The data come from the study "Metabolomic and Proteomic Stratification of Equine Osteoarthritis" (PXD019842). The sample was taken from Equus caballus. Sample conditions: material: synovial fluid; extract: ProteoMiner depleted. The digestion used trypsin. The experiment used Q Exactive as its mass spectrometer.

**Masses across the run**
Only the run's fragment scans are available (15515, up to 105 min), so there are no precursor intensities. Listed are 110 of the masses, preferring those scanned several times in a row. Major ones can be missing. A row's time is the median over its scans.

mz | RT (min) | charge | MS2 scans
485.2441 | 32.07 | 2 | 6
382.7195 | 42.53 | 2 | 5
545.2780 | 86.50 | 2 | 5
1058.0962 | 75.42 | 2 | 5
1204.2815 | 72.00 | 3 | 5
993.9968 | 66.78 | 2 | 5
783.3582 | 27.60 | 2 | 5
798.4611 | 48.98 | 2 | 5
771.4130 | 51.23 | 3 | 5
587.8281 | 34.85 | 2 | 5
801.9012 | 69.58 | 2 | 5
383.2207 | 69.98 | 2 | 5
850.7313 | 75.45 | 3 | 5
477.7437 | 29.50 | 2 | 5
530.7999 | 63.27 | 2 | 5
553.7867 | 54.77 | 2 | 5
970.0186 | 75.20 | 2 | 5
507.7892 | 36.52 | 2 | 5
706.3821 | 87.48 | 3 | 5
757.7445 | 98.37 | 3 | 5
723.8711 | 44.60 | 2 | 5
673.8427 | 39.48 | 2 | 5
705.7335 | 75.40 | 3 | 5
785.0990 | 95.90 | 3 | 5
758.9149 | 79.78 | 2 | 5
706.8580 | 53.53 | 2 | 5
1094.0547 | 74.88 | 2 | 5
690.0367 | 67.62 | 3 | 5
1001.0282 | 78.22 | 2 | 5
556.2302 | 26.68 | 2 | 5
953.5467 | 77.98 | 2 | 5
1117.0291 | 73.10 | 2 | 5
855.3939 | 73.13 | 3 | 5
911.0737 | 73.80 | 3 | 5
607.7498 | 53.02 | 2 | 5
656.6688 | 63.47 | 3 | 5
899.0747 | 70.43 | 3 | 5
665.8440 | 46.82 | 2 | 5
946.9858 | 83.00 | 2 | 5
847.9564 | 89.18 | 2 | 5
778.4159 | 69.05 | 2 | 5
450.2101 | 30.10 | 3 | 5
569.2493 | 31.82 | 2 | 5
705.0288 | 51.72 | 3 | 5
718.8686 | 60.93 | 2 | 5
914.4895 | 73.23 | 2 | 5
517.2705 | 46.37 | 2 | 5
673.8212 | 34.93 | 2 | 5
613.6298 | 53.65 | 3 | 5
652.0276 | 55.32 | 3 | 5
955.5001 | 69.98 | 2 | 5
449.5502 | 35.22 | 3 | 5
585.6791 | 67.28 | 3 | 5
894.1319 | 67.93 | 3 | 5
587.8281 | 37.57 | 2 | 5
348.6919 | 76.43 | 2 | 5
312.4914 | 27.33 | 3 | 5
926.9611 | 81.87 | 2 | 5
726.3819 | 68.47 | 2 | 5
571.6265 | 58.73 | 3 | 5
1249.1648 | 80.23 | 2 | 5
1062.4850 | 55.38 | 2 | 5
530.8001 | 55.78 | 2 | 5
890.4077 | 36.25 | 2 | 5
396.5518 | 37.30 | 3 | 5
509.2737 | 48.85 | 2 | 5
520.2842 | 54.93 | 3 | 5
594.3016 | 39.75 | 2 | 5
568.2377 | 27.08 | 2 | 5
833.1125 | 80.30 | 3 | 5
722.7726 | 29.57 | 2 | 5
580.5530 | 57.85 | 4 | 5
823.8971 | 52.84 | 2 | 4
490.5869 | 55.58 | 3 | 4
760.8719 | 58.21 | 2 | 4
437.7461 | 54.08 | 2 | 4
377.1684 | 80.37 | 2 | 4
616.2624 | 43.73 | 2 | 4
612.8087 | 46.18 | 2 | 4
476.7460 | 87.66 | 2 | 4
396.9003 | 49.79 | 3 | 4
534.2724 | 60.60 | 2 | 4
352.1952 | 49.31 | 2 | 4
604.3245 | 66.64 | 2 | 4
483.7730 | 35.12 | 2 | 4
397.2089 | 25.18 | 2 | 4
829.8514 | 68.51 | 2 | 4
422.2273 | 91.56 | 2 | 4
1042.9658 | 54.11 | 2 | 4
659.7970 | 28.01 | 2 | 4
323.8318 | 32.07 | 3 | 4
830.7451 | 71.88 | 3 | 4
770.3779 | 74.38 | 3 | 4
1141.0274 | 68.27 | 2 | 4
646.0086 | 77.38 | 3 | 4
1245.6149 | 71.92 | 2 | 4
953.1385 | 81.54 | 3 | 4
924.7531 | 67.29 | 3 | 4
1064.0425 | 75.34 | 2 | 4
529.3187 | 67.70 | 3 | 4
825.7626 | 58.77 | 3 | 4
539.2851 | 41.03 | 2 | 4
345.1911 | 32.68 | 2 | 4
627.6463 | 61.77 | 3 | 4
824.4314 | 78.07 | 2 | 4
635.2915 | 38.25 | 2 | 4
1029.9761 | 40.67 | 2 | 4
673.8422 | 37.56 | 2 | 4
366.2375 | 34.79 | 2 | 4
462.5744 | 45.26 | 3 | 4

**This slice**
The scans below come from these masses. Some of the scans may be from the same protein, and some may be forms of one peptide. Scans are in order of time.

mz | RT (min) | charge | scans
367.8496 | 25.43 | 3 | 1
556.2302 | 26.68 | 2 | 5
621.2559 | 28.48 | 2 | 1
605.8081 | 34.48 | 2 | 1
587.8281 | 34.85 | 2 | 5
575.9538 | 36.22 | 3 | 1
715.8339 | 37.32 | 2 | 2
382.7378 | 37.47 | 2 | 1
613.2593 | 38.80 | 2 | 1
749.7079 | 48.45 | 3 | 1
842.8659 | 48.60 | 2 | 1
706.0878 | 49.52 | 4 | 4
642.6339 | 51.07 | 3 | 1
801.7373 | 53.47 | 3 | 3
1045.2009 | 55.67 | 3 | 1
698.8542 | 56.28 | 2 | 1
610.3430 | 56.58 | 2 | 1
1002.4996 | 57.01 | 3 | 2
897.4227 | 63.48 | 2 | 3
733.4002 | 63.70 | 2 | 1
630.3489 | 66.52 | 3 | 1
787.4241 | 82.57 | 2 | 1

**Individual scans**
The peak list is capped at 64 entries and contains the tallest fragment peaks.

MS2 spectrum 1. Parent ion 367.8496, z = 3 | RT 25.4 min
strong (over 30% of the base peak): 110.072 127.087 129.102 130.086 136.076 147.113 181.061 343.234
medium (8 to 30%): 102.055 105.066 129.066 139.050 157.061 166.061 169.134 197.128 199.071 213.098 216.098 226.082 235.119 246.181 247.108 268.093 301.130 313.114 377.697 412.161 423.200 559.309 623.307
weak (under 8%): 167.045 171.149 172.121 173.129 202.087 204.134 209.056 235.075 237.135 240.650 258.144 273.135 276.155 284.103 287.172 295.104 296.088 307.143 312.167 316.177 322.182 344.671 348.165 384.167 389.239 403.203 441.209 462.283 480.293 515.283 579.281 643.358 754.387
Shortlist:
1. ENSQYHPVK (prob. 0.99)
Ions assigned:
m/z 110.072: imm H
m/z 343.234: y3
m/z 147.113: y1
m/z 136.076: imm Y
m/z 129.102: y1-H2O
m/z 130.086: y1-NH3
m/z 169.134: internal PV-CO
m/z 102.055: a1
m/z 301.130: internal YH
m/z 226.082: b2-H2O
m/z 313.114: b3-H2O
m/z 197.128: internal PV
m/z 246.181: y2
m/z 216.098: a2
m/z 235.119: internal HP
m/z 377.697: y6-NH3++
m/z 462.283: y4-H2O
m/z 172.121: y3++
m/z 273.135: internal YH-CO
m/z 480.293: y4
m/z 240.650: y4++
m/z 643.358: y5
m/z 322.182: y5++
m/z 754.387: y6-NH3

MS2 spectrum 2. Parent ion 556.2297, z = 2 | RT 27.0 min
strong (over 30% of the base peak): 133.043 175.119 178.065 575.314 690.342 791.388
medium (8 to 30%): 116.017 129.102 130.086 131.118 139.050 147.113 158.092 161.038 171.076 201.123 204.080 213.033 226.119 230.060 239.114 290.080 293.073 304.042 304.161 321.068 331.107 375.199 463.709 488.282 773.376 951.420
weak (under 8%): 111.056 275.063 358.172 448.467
Shortlist:
1. C[Carbamidomethyl]C[Carbamidomethyl]TDSLAER (prob. 0.99)
Ions assigned:
m/z 791.388: y7
m/z 133.043: a1
m/z 575.314: y5
m/z 175.119: y1
m/z 690.342: y6
m/z 375.199: y3
m/z 951.420: y8
m/z 488.282: y4
m/z 321.068: b2
m/z 293.073: a2
m/z 158.092: y1-NH3
m/z 773.376: y7-H2O
m/z 304.161: y2
m/z 201.123: internal SL
m/z 358.172: y3-NH3

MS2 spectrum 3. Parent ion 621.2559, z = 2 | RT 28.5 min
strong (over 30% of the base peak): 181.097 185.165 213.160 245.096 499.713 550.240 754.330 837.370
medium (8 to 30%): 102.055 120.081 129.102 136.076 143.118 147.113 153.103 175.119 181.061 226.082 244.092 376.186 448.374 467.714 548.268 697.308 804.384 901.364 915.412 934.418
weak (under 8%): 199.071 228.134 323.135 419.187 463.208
Shortlist:
1. ENPM[Oxidation]GFSC[Carbamidomethyl]QR (prob. 0.99)
Ions assigned:
m/z 754.330: y6
m/z 499.713: y8++
m/z 245.096: internal PM[Oxidation]
m/z 550.240: y4
m/z 837.370: y7-CH4SO
m/z 467.714: y8-CH4SO++
m/z 934.418: y8-CH4SO
m/z 226.082: b2-H2O
m/z 175.119: y1
m/z 697.308: y5
m/z 102.055: a1
m/z 244.092: b2
m/z 901.364: y7
m/z 120.081: imm F
m/z 323.135: b3-H2O
m/z 463.208: y3

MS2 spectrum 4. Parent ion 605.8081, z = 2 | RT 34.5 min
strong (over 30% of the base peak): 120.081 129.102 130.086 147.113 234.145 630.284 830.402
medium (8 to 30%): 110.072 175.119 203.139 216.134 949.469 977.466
Shortlist:
1. [Carbamidomethyl]-VDRSDLSFSK (prob. 0.35)
Ions assigned:
m/z 129.102: a1
m/z 120.081: imm F
m/z 147.113: y1
m/z 234.145: y2
m/z 130.086: y1-NH3
m/z 630.284: b5
m/z 830.402: b7
m/z 949.469: a8
m/z 216.134: y2-H2O
m/z 977.466: b8

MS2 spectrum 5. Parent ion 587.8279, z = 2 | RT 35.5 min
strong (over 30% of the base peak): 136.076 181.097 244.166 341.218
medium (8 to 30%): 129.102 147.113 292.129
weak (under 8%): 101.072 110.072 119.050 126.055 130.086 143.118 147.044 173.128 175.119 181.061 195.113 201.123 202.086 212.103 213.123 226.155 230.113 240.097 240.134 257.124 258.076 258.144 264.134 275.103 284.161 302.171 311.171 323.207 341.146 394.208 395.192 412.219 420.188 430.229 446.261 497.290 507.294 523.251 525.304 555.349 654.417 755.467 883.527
Shortlist:
1. YQQTVTIPPK (prob. 0.99)
Ions assigned:
m/z 136.076: imm Y
m/z 341.218: y3
m/z 244.166: y2
m/z 292.129: b2
m/z 129.102: y1-H2O
m/z 147.113: y1
m/z 275.103: b2-NH3
m/z 226.155: y2-H2O
m/z 883.527: y8
m/z 130.086: y1-NH3
m/z 323.207: y3-H2O
m/z 101.072: imm Q
m/z 195.113: internal PP
m/z 755.467: y7
m/z 212.103: internal QT-H2O
m/z 284.161: internal TVT-H2O
m/z 173.128: internal TV-CO
m/z 201.123: internal TV
m/z 654.417: y6
m/z 555.349: y5
m/z 230.113: internal QT
m/z 497.290: y9-H2O++
m/z 302.171: internal TVT
m/z 264.134: a2
m/z 420.188: b3
m/z 430.229: internal QTVT
m/z 257.124: internal QQ

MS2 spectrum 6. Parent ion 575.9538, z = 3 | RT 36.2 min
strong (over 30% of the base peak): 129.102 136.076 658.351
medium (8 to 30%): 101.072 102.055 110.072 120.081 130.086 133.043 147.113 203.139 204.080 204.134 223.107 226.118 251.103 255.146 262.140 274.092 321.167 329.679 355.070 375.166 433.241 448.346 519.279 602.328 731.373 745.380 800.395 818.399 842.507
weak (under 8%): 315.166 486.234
Shortlist:
1. KPYNVESYSPQTQGK (prob. 0.99)
Ions assigned:
m/z 136.076: imm Y
m/z 129.102: y1-H2O
m/z 658.351: y6
m/z 329.679: y6++
m/z 433.241: y4
m/z 147.113: y1
m/z 102.055: imm E
m/z 130.086: y1-NH3
m/z 204.134: y2
m/z 602.328: b5
m/z 101.072: imm Q
m/z 745.380: y7
m/z 818.399: b7
m/z 800.395: b7-H2O
m/z 226.118: internal PQ
m/z 251.103: internal SY
m/z 321.167: y6-NH3++
m/z 375.166: internal PYN
m/z 223.107: internal SY-CO
m/z 731.373: b6
m/z 315.166: y3-NH3
m/z 486.234: b4-NH3

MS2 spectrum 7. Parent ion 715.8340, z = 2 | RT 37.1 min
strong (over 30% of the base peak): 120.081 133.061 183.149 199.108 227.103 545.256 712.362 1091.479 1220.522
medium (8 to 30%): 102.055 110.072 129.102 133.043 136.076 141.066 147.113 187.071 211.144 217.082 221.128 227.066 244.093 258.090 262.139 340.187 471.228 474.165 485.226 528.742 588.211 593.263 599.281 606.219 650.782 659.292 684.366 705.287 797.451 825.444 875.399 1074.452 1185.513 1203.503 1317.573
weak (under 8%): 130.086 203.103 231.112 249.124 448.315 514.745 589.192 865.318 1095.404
Shortlist:
1. LPESERLPC[Carbamidomethyl]SEN (prob. 0.99)
Ions assigned:
m/z 133.061: y1
m/z 227.103: internal PE
m/z 712.362: b6
m/z 1091.479: y9
m/z 199.108: internal PE-CO
m/z 1220.522: y10
m/z 183.149: a2
m/z 606.219: y5
m/z 244.093: y2-H2O
m/z 211.144: b2
m/z 1203.503: y10-NH3
m/z 217.082: internal ES
m/z 258.090: internal PC[Carbamidomethyl]
m/z 1074.452: y9-NH3
m/z 599.281: internal PESER
m/z 102.055: imm E
m/z 650.782: y11-NH3++
m/z 659.292: y11++
m/z 1317.573: y11
m/z 797.451: a7
m/z 474.165: internal PC[Carbamidomethyl]SE
m/z 825.444: b7
m/z 684.366: a6
m/z 340.187: b3
m/z 133.043: imm C(cam)
m/z 875.399: y7
m/z 588.211: y5-H2O
m/z 589.192: y5-NH3

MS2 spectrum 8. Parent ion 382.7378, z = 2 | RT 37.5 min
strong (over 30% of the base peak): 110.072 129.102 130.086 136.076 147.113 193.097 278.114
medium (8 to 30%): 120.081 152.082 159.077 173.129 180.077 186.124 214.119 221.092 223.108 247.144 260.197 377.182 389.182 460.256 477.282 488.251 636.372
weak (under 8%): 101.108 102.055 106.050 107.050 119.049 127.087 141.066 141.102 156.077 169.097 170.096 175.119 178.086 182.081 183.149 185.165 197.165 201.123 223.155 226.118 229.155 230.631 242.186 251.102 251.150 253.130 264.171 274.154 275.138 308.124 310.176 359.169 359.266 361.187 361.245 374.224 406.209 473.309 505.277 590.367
Shortlist:
1. KGGYVIK (prob. 0.99)
Ions assigned:
m/z 129.102: y1-H2O
m/z 136.076: imm Y
m/z 130.086: y1-NH3
m/z 147.113: y1
m/z 278.114: internal GGY
m/z 389.182: b4-NH3
m/z 377.182: internal GGYV
m/z 260.197: y2
m/z 488.251: b5-NH3
m/z 636.372: y6
m/z 186.124: b2
m/z 477.282: a5
m/z 359.266: y3
m/z 505.277: b5
m/z 374.224: p-NH3++
m/z 101.108: a1
m/z 242.186: y2-H2O
m/z 310.176: y6-NH3++
m/z 226.118: b3-NH3
m/z 406.209: b4
m/z 169.097: b2-NH3

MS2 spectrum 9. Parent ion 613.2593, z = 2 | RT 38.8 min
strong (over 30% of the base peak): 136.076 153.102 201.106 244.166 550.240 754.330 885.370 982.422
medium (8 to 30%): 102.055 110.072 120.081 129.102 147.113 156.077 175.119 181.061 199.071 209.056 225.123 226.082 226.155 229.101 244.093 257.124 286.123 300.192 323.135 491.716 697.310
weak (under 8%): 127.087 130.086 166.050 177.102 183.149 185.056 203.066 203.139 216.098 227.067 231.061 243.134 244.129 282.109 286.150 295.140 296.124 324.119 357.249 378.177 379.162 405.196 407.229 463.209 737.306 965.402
Against scan 3, the neutral mass is about 15.99 Da lighter. Shared peaks include that scan's b2, y1, y3, y4, y5 and y6. Shifted by that mass, divided by the ion's charge: that scan's y7 to 885.370, y8++ to 491.716.
Shortlist:
1. ENPMGFSC[Carbamidomethyl]QR (prob. 0.99)
Ions assigned:
m/z 754.330: y6
m/z 885.370: y7
m/z 201.106: internal PM-CO
m/z 982.422: y8
m/z 550.240: y4
m/z 244.093: b2
m/z 226.082: b2-H2O
m/z 175.119: y1
m/z 697.310: y5
m/z 323.135: b3-H2O
m/z 229.101: internal PM
m/z 102.055: a1
m/z 491.716: y8++
m/z 120.081: imm F
m/z 286.123: internal PMG
m/z 463.209: y3
m/z 216.098: a2
m/z 324.119: b3-NH3
m/z 286.150: y2-NH3
m/z 737.306: y6-NH3
m/z 227.067: b2-NH3
m/z 965.402: y8-NH3

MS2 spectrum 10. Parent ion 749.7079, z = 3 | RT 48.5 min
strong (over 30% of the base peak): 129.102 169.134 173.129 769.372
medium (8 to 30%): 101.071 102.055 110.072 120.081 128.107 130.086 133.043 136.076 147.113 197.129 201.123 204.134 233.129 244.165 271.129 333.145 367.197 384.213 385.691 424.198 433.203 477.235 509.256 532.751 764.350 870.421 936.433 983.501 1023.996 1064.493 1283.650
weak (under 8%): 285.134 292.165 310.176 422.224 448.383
Shortlist:
1. SIPVC[Carbamidomethyl]GGHGVTAQLTPYSSSTK (prob. 0.90)
Ions assigned:
m/z 173.129: a2
m/z 769.372: y7
m/z 129.102: y1-H2O
m/z 169.134: internal PV-CO
m/z 147.113: y1
m/z 110.072: imm H
m/z 509.256: y5
m/z 130.086: y1-NH3
m/z 197.129: internal PV
m/z 201.123: b2
m/z 870.421: y8
m/z 136.076: imm Y
m/z 424.198: b9-H2O++
m/z 133.043: imm C(cam)
m/z 101.071: imm Q
m/z 1023.996: y20++
m/z 1283.650: y12
m/z 983.501: y9
m/z 433.203: b9++
m/z 422.224: y4

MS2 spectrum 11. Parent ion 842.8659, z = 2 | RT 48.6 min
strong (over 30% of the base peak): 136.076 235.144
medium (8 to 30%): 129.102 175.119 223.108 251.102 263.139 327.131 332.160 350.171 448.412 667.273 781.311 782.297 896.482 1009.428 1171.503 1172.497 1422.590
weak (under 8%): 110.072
Shortlist:
1. VYSYYN[Deamidated]LDETC[Carbamidomethyl]TR (prob. 0.80)
Ions assigned:
m/z 136.076: imm Y
m/z 235.144: a2
m/z 1172.497: y9
m/z 223.108: internal YS-CO
m/z 1422.590: y11
m/z 263.139: b2
m/z 332.160: b3-H2O
m/z 1009.428: y8
m/z 781.311: y6
m/z 251.102: internal YS
m/z 350.171: b3
m/z 175.119: y1

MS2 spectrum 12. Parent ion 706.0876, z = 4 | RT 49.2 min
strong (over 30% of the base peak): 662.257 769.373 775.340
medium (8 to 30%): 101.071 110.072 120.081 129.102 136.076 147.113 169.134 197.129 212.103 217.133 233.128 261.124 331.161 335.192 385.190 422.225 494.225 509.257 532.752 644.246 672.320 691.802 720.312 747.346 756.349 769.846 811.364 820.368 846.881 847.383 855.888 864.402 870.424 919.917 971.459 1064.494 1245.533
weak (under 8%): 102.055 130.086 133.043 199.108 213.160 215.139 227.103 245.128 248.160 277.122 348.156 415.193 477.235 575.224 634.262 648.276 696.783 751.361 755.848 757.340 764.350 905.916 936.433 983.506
Relative to scan 10, this peptide measures about 574.22 Da heavier. Recurring here: that scan's y1, y4, y5, y7, y8 and y9. Shifted by that mass, divided by the ion's charge: that scan's b2 to 775.340 (b6 here), b9++ to 720.312 (b13++ here).
Shortlist:
1. REEC[Carbamidomethyl]SIPVC[Carbamidomethyl]GGHGVTAQLTPYSSSTK (prob. 0.99)
Ions assigned:
m/z 769.373: y7
m/z 775.340: b6
m/z 662.257: b5
m/z 919.917: b17++
m/z 509.257: y5
m/z 385.190: y7++
m/z 747.346: a6
m/z 720.312: b13++
m/z 672.320: y6
m/z 870.424: y8
m/z 101.071: imm Q
m/z 811.364: b15-H2O++
m/z 769.846: b14++
m/z 233.128: internal PY-CO
m/z 110.072: imm H
m/z 847.383: b16-NH3++
m/z 855.888: b16++
m/z 129.102: y1-H2O
m/z 136.076: imm Y
m/z 169.134: internal PV-CO
m/z 846.881: b16-H2O++
m/z 261.124: internal PY
m/z 644.246: b5-H2O
m/z 422.225: y4
m/z 147.113: y1
m/z 820.368: b15++
m/z 335.192: y3
m/z 691.802: b12++
m/z 971.459: b8
m/z 197.129: internal PV
m/z 1245.533: b11
m/z 634.262: a5
m/z 477.235: b8-H2O++
m/z 248.160: y2
m/z 130.086: y1-NH3
m/z 348.156: internal PYS
m/z 415.193: b3
m/z 575.224: b4
m/z 983.506: y9
m/z 215.139: internal LT
m/z 199.108: internal TP
m/z 102.055: imm E
m/z 751.361: y7-H2O
m/z 133.043: imm C(cam)

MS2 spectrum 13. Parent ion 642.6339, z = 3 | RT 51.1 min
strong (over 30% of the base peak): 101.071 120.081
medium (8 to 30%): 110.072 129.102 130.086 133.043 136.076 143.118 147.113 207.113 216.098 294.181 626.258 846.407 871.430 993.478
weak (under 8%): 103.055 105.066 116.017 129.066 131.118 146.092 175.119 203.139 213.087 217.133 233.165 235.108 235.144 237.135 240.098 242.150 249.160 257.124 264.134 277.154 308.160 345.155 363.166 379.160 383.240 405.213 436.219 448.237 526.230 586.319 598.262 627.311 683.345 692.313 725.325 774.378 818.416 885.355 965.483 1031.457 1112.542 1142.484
Shortlist:
1. FSQYLQQC[Carbamidomethyl]PFEDHVK (prob. 0.99)
Ions assigned:
m/z 120.081: imm F
m/z 101.071: imm Q
m/z 871.430: y7
m/z 136.076: imm Y
m/z 133.043: imm C(cam)
m/z 129.102: y1-H2O
m/z 147.113: y1
m/z 110.072: imm H
m/z 216.098: internal SQ
m/z 207.113: a2
m/z 626.258: internal PFEDH
m/z 130.086: y1-NH3
m/z 383.240: y3
m/z 235.108: b2
m/z 345.155: b3-H2O
m/z 379.160: internal SQY
m/z 725.325: internal PFEDHV
m/z 257.124: internal QQ
m/z 249.160: internal YL-CO
m/z 363.166: b3
m/z 242.150: internal LQ
m/z 1031.457: y8
m/z 405.213: internal QYL
m/z 436.219: y7++
m/z 237.135: internal HV
m/z 526.230: b4
m/z 1142.484: y9-NH3
m/z 774.378: y6
m/z 277.154: internal YL
m/z 627.311: y5

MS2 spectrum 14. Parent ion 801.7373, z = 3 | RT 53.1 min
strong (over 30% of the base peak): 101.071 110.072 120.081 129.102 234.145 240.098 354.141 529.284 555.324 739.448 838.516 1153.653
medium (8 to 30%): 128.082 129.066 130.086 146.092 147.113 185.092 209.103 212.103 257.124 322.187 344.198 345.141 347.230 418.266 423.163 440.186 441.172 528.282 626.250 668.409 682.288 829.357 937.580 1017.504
Shortlist:
1. QQNSQGGFSSTQDTVVALHALSK (prob. 0.99)
Ions assigned:
m/z 120.081: imm F
m/z 240.098: b2-NH3
m/z 838.516: y8
m/z 739.448: y7
m/z 555.324: y5
m/z 1153.653: y11
m/z 110.072: imm H
m/z 129.102: y1-H2O
m/z 234.145: y2
m/z 354.141: b3-NH3
m/z 101.071: a1
m/z 418.266: y4
m/z 937.580: y9
m/z 147.113: y1
m/z 322.187: internal ALH
m/z 209.103: internal HA
m/z 668.409: y6
m/z 347.230: y3
m/z 345.141: internal TQD
m/z 257.124: b2
m/z 130.086: y1-NH3
m/z 682.288: b7-H2O
m/z 441.172: b4-NH3
m/z 626.250: b6-NH3
m/z 829.357: b8-H2O
m/z 440.186: b4-H2O

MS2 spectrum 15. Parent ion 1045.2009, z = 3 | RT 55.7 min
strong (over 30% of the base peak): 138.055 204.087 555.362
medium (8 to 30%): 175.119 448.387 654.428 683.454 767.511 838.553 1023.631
Shortlist:
1. KLSSGSVSETQNFEQNTDGTGQAIVPIAVR (prob. 0.60)
Ions assigned:
m/z 555.362: y5
m/z 1023.631: y10
m/z 767.511: y7
m/z 654.428: y6
m/z 175.119: y1
m/z 838.553: y8

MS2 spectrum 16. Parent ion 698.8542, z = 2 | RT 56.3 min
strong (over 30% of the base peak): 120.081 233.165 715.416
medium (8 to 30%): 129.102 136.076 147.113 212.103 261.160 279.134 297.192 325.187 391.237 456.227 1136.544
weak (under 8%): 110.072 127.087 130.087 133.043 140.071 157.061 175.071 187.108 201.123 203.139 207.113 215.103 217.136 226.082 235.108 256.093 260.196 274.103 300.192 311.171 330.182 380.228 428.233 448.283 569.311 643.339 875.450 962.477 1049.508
Shortlist:
1. LFSSSC[Carbamidomethyl]PGGIMLK (prob. 0.99)
Ions assigned:
m/z 120.081: imm F
m/z 233.165: a2
m/z 715.416: y7
m/z 129.102: y1-H2O
m/z 261.160: b2
m/z 1136.544: y11
m/z 147.113: y1
m/z 456.227: internal PGGIM
m/z 391.237: y3
m/z 212.103: internal PGG
m/z 325.187: internal PGGI
m/z 130.087: y1-NH3
m/z 235.108: internal FS
m/z 1049.508: y10
m/z 962.477: y9
m/z 875.450: y8
m/z 260.196: y2
m/z 569.311: internal PGGIML
m/z 133.043: imm C(cam)
m/z 207.113: internal FS-CO
m/z 175.071: internal SS
m/z 330.182: b3-H2O
m/z 157.061: internal SS-H2O

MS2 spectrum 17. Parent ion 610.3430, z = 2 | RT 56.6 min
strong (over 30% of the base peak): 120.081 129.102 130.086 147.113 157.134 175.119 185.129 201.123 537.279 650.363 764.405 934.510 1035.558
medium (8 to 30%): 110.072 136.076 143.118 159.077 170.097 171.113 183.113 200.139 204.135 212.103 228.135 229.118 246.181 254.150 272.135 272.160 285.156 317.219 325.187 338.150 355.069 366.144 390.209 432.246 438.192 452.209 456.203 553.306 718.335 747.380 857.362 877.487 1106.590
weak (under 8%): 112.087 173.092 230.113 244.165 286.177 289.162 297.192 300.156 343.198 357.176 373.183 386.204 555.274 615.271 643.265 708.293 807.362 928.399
Shortlist:
1. LATGINLFTNR (prob. 0.99)
Ions assigned:
m/z 764.405: y6
m/z 157.134: a2
m/z 537.279: y4
m/z 120.081: imm F
m/z 185.129: b2
m/z 1035.558: y9
m/z 934.510: y8
m/z 650.363: y5
m/z 175.119: y1
m/z 390.209: y3
m/z 228.135: internal IN
m/z 212.103: internal ATG-H2O
m/z 143.118: internal GI-CO
m/z 1106.590: y10
m/z 325.187: b4-H2O
m/z 877.487: y7
m/z 159.077: internal TG
m/z 272.135: y2-NH3
m/z 254.150: internal TGI-H2O
m/z 747.380: y6-NH3
m/z 171.113: internal GI
m/z 200.139: internal IN-CO
m/z 272.160: internal TGI
m/z 285.156: internal GIN
m/z 289.162: y2
m/z 173.092: internal AT
m/z 343.198: b4
m/z 386.204: internal TGIN
m/z 286.177: b3
m/z 373.183: y3-NH3
m/z 112.087: imm R-NH3
m/z 230.113: internal ATG

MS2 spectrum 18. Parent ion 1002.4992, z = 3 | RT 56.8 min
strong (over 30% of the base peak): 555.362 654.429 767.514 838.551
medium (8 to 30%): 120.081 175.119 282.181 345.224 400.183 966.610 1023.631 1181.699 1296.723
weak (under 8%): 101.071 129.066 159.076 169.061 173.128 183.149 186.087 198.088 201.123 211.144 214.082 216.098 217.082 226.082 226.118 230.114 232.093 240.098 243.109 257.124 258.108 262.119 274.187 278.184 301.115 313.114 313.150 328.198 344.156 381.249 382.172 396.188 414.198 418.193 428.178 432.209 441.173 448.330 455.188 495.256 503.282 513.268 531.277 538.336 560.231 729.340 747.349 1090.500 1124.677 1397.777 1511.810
Shortlist:
1. LSSGSVSETQNFEQNTDGTGQAIVPIAVR (prob. 0.99)
Ions assigned:
m/z 555.362: y5
m/z 654.429: y6
m/z 767.514: y7
m/z 838.551: y8
m/z 1023.631: y10
m/z 175.119: y1
m/z 1181.699: y12
m/z 345.224: y3
m/z 966.610: y9
m/z 282.181: internal PIA
m/z 120.081: imm F
m/z 1296.723: y13
m/z 1397.777: y14
m/z 186.087: internal GQ
m/z 101.071: imm Q
m/z 513.268: b6-H2O
m/z 230.114: internal TQ
m/z 214.082: internal SSG-H2O
m/z 274.187: y2
m/z 538.336: y5-NH3
m/z 201.123: b2
m/z 531.277: b6
m/z 344.156: internal TQN
m/z 414.198: b5-H2O
m/z 243.109: internal QN
m/z 211.144: internal PI
m/z 328.198: y3-NH3
m/z 1124.677: y11
m/z 257.124: internal GQA
m/z 217.082: internal SE
m/z 1511.810: y15
m/z 381.249: internal AIVP
m/z 262.119: internal NF
m/z 183.149: internal PI-CO
m/z 198.088: internal NT-H2O
m/z 240.098: internal EQ-H2O
m/z 173.128: a2
m/z 503.282: a6
m/z 159.076: internal GT
m/z 278.184: y5++
m/z 747.349: b8
m/z 432.209: b5
m/z 258.108: internal EQ
m/z 232.093: internal SSG
m/z 216.098: internal NT
m/z 1090.500: b11
m/z 729.340: b8-H2O

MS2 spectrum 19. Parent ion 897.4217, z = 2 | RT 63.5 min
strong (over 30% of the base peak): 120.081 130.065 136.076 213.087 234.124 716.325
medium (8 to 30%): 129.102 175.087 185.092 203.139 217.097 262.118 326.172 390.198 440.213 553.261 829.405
Shortlist:
1. NFPDLNTYIYYNEK (prob. 0.90)
Ions assigned:
m/z 120.081: imm F
m/z 234.124: a2
m/z 213.087: internal PD
m/z 136.076: imm Y
m/z 716.325: y5
m/z 553.261: y4
m/z 390.198: y3
m/z 326.172: internal PDL
m/z 829.405: y6
m/z 185.092: internal PD-CO
m/z 440.213: internal PDLN
m/z 262.118: b2
m/z 129.102: y1-H2O

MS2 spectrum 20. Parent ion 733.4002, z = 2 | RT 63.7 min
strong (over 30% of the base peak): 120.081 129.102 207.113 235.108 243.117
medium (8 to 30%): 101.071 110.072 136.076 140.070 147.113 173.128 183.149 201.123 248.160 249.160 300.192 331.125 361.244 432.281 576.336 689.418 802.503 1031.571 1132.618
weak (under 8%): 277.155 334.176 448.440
Shortlist:
1. SFVTNDLLGSALTK (prob. 0.99)
Ions assigned:
m/z 207.113: a2
m/z 235.108: b2
m/z 120.081: imm F
m/z 129.102: y1-H2O
m/z 576.336: y6
m/z 689.418: y7
m/z 248.160: y2
m/z 1132.618: y11
m/z 201.123: internal VT
m/z 173.128: internal VT-CO
m/z 331.125: internal TND
m/z 1031.571: y10
m/z 802.503: y8
m/z 361.244: y3
m/z 432.281: y4
m/z 147.113: y1
m/z 334.176: b3

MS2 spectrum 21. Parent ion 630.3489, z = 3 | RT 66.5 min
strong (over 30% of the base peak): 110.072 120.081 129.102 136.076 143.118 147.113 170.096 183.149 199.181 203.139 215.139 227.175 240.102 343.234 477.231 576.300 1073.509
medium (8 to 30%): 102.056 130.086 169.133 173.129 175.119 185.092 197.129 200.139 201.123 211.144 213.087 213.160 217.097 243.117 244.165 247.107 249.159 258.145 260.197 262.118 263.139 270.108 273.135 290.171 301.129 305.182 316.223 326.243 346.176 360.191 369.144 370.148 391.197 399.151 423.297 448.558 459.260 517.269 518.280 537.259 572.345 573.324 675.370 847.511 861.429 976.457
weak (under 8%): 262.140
Shortlist:
1. LLVYTILPDGEVVGDSAK (prob. 0.99)
Ions assigned:
m/z 147.113: y1
m/z 129.102: y1-H2O
m/z 136.076: imm Y
m/z 477.231: y5
m/z 227.175: b2
m/z 576.300: y6
m/z 199.181: a2
m/z 1073.509: y11
m/z 130.086: y1-NH3
m/z 102.056: imm E
m/z 399.151: internal PDGE
m/z 675.370: y7
m/z 537.259: y11++
m/z 572.345: b5-H2O
m/z 305.182: y3
m/z 976.457: y10
m/z 326.243: b3
m/z 201.123: y2-NH3
m/z 270.108: internal PDG
m/z 861.429: y9
m/z 200.139: y2-H2O

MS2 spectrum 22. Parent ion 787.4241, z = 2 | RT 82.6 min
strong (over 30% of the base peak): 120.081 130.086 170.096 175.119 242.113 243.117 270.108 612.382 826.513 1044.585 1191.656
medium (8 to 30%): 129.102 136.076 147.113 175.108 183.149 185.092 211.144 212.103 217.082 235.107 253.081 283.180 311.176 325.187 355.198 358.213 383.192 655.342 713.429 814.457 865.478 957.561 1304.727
Shortlist:
1. GDPLFSMITPNILR (prob. 0.99)
Ions assigned:
m/z 1044.585: y9
m/z 1191.656: y10
m/z 270.108: b3
m/z 242.113: a3
m/z 175.119: y1
m/z 120.081: imm F
m/z 826.513: y7
m/z 612.382: y5
m/z 713.429: y6
m/z 957.561: y8
m/z 383.192: b4
m/z 183.149: internal PL-CO
m/z 325.187: internal PNI
m/z 211.144: internal PL
m/z 1304.727: y11
m/z 355.198: a4
m/z 358.213: internal PLF
m/z 212.103: internal PN
m/z 235.107: internal FS

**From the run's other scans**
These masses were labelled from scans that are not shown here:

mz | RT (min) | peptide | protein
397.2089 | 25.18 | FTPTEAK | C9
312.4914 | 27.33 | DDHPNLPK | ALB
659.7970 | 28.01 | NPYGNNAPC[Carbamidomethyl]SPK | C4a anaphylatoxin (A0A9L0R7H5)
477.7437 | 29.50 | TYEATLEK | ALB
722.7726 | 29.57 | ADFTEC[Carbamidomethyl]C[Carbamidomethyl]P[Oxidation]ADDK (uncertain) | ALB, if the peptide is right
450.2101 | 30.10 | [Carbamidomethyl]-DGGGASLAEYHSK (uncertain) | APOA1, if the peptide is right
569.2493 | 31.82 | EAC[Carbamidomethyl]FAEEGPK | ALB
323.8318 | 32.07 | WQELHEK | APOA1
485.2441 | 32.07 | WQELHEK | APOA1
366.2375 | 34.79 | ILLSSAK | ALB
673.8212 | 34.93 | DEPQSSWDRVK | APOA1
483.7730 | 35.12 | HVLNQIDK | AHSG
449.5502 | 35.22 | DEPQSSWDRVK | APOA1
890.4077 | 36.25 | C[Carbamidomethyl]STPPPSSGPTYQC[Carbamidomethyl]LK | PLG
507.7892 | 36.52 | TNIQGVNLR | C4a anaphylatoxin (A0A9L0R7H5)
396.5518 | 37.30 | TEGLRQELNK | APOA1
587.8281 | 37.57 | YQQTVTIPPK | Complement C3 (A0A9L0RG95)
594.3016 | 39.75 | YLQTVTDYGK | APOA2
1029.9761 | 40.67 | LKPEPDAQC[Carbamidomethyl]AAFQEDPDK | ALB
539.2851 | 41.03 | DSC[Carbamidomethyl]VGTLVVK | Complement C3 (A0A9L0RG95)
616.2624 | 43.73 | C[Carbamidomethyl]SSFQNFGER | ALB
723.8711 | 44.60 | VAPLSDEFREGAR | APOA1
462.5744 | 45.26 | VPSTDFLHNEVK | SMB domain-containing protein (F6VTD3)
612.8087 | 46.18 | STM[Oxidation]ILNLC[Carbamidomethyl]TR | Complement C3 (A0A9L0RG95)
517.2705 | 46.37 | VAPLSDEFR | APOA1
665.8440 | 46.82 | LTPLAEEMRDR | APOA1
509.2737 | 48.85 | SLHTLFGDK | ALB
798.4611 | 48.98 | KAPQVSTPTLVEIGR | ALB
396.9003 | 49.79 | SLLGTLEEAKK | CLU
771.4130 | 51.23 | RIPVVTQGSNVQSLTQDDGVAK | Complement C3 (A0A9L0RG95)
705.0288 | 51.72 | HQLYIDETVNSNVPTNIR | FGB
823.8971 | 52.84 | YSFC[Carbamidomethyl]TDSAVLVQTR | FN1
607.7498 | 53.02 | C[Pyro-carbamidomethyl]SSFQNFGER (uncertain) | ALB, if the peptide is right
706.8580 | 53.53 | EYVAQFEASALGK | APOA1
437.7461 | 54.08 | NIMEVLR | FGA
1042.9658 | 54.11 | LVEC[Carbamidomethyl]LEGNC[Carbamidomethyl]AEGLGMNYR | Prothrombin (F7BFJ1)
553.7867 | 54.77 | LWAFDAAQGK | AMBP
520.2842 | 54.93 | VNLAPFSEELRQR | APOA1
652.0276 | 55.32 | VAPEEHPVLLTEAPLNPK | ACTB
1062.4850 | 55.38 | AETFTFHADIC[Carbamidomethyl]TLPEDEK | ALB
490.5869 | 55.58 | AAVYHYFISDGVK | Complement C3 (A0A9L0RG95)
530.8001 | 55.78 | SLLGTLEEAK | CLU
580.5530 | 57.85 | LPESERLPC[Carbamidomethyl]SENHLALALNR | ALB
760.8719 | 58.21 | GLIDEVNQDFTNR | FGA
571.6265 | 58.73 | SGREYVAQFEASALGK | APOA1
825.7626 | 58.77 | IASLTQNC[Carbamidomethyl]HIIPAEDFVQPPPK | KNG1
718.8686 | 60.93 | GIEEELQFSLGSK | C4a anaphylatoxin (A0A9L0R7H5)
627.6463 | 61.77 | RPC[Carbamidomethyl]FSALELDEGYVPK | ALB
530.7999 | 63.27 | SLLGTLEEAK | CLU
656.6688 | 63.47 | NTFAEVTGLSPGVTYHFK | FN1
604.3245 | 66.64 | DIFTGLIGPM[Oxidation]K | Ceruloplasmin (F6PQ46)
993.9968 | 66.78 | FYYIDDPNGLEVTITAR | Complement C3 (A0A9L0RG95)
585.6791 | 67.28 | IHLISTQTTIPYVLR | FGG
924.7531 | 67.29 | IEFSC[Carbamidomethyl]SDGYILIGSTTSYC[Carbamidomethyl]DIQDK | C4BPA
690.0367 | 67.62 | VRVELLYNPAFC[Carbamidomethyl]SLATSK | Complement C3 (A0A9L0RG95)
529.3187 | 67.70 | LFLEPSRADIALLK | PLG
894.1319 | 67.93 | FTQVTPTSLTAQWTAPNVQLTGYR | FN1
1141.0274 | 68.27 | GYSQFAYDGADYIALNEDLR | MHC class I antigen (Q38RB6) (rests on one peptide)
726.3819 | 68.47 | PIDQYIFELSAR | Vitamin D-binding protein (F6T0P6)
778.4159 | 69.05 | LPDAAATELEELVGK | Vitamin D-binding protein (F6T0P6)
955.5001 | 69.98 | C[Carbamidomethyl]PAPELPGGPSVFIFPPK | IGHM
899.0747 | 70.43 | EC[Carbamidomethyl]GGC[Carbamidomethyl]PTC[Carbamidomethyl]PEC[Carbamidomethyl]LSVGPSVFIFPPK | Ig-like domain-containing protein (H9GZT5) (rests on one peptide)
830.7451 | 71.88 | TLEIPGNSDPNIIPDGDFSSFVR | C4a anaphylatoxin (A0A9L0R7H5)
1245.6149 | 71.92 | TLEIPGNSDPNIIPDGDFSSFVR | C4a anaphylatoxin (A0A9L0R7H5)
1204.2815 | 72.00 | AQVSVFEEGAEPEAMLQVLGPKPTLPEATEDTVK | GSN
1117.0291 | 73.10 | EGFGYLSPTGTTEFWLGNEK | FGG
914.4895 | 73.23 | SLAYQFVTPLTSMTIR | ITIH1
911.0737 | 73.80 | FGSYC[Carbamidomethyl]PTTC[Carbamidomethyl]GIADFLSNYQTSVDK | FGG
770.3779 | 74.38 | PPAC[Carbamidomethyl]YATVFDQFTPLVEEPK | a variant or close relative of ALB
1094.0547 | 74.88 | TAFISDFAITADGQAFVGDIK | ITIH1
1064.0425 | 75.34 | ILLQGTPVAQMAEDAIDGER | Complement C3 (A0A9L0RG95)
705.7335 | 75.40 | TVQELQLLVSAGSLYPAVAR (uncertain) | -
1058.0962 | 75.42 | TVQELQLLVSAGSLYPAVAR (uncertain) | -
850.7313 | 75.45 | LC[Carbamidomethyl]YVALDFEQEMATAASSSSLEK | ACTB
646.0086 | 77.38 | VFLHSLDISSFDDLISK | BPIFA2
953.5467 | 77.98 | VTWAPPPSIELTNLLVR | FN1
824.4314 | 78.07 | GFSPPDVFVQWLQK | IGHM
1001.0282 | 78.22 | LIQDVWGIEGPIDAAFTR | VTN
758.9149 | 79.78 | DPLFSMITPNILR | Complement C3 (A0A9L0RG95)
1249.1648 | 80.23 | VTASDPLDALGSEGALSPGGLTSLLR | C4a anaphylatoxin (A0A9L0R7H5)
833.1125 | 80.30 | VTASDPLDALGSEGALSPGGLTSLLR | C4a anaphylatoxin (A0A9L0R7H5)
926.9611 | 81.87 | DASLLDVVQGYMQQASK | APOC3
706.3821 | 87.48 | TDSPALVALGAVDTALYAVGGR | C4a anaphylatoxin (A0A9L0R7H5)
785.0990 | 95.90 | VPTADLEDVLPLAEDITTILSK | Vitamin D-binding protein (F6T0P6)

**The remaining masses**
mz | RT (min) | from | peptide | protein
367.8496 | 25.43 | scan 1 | ENSQYHPVK | Complement C5 (A0A9L0RMF3)
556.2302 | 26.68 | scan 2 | C[Carbamidomethyl]C[Carbamidomethyl]TDSLAER | ALB
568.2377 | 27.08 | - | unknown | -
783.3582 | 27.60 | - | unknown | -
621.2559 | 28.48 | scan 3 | ENPM[Oxidation]GFSC[Carbamidomethyl]QR | Complement C3 (A0A9L0RG95)
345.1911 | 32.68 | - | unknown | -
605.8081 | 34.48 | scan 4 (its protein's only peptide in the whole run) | [Carbamidomethyl]-VDRSDLSFSK (only a guess) | B2M, if the peptide is right (rests on one peptide)
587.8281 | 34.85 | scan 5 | YQQTVTIPPK | Complement C3 (A0A9L0RG95)
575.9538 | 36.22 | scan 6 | KPYNVESYSPQTQGK | C8B
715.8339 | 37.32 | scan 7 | LPESERLPC[Carbamidomethyl]SEN | ALB
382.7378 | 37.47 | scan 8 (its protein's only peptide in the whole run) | KGGYVIK | FARSB (rests on one peptide)
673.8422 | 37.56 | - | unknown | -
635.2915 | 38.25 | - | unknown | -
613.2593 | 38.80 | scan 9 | ENPMGFSC[Carbamidomethyl]QR | Complement C3 (A0A9L0RG95)
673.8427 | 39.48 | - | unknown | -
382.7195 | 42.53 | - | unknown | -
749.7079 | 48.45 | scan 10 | SIPVC[Carbamidomethyl]GGHGVTAQLTPYSSSTK | Prothrombin (F7BFJ1)
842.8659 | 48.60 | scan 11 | VYSYYN[Deamidated]LDETC[Carbamidomethyl]TR (uncertain) | Complement C3 (A0A9L0RG95), if the peptide is right
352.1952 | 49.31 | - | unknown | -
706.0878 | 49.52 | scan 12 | REEC[Carbamidomethyl]SIPVC[Carbamidomethyl]GGHGVTAQLTPYSSSTK | Prothrombin (F7BFJ1)
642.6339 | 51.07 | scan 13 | FSQYLQQC[Carbamidomethyl]PFEDHVK | ALB
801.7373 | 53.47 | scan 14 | QQNSQGGFSSTQDTVVALHALSK | A2M
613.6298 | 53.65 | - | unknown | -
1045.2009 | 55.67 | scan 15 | KLSSGSVSETQNFEQNTDGTGQAIVPIAVR (uncertain) | C4a anaphylatoxin (A0A9L0R7H5), if the peptide is right
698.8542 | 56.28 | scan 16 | LFSSSC[Carbamidomethyl]PGGIMLK | APOM
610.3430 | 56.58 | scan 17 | LATGINLFTNR | C8B
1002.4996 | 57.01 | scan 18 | LSSGSVSETQNFEQNTDGTGQAIVPIAVR | C4a anaphylatoxin (A0A9L0R7H5)
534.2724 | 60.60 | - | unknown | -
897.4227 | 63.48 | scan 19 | NFPDLNTYIYYNEK | CPN1
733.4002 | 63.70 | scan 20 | SFVTNDLLGSALTK | ITIH3
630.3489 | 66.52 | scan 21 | LLVYTILPDGEVVGDSAK | A2M
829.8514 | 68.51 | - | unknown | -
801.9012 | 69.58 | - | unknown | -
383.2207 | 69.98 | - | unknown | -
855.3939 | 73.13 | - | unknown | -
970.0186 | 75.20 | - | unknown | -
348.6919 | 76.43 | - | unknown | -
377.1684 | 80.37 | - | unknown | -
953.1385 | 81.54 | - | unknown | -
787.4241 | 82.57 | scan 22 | GDPLFSMITPNILR | Complement C3 (A0A9L0RG95)
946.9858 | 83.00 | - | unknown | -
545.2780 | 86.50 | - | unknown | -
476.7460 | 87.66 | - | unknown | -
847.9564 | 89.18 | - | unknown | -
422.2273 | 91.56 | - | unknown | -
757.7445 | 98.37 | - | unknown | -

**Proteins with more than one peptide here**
- Scans 2, 7 and 13: 3 peptides of Albumin (ALB, P35747). These scans cover residues 51-65, 463-474 and 499-507 of its 607 residues.
- Scans 3, 5, 9 and 22: 3 peptides of Complement C3 (C3, A0A9L0RG95). These scans cover residues 96-109, 773-782 and 955-964 of its 1736 residues. Scan 11 may belong here too.
- Scans 6 and 17: 2 peptides of Complement component C8 beta chain (C8B, A0A3Q2LBD1). These scans cover residues 175-185 and 212-226 of its 590 residues.
- Scans 10 and 12: 2 peptides of Prothrombin (F2, F7BFJ1). These scans cover residues 179-204 of its 622 residues.
- Scans 14 and 21: 2 peptides of Alpha-2-macroglobulin (A2M, F6RI47). These scans cover residues 540-557 and 1244-1266 of its 1476 residues.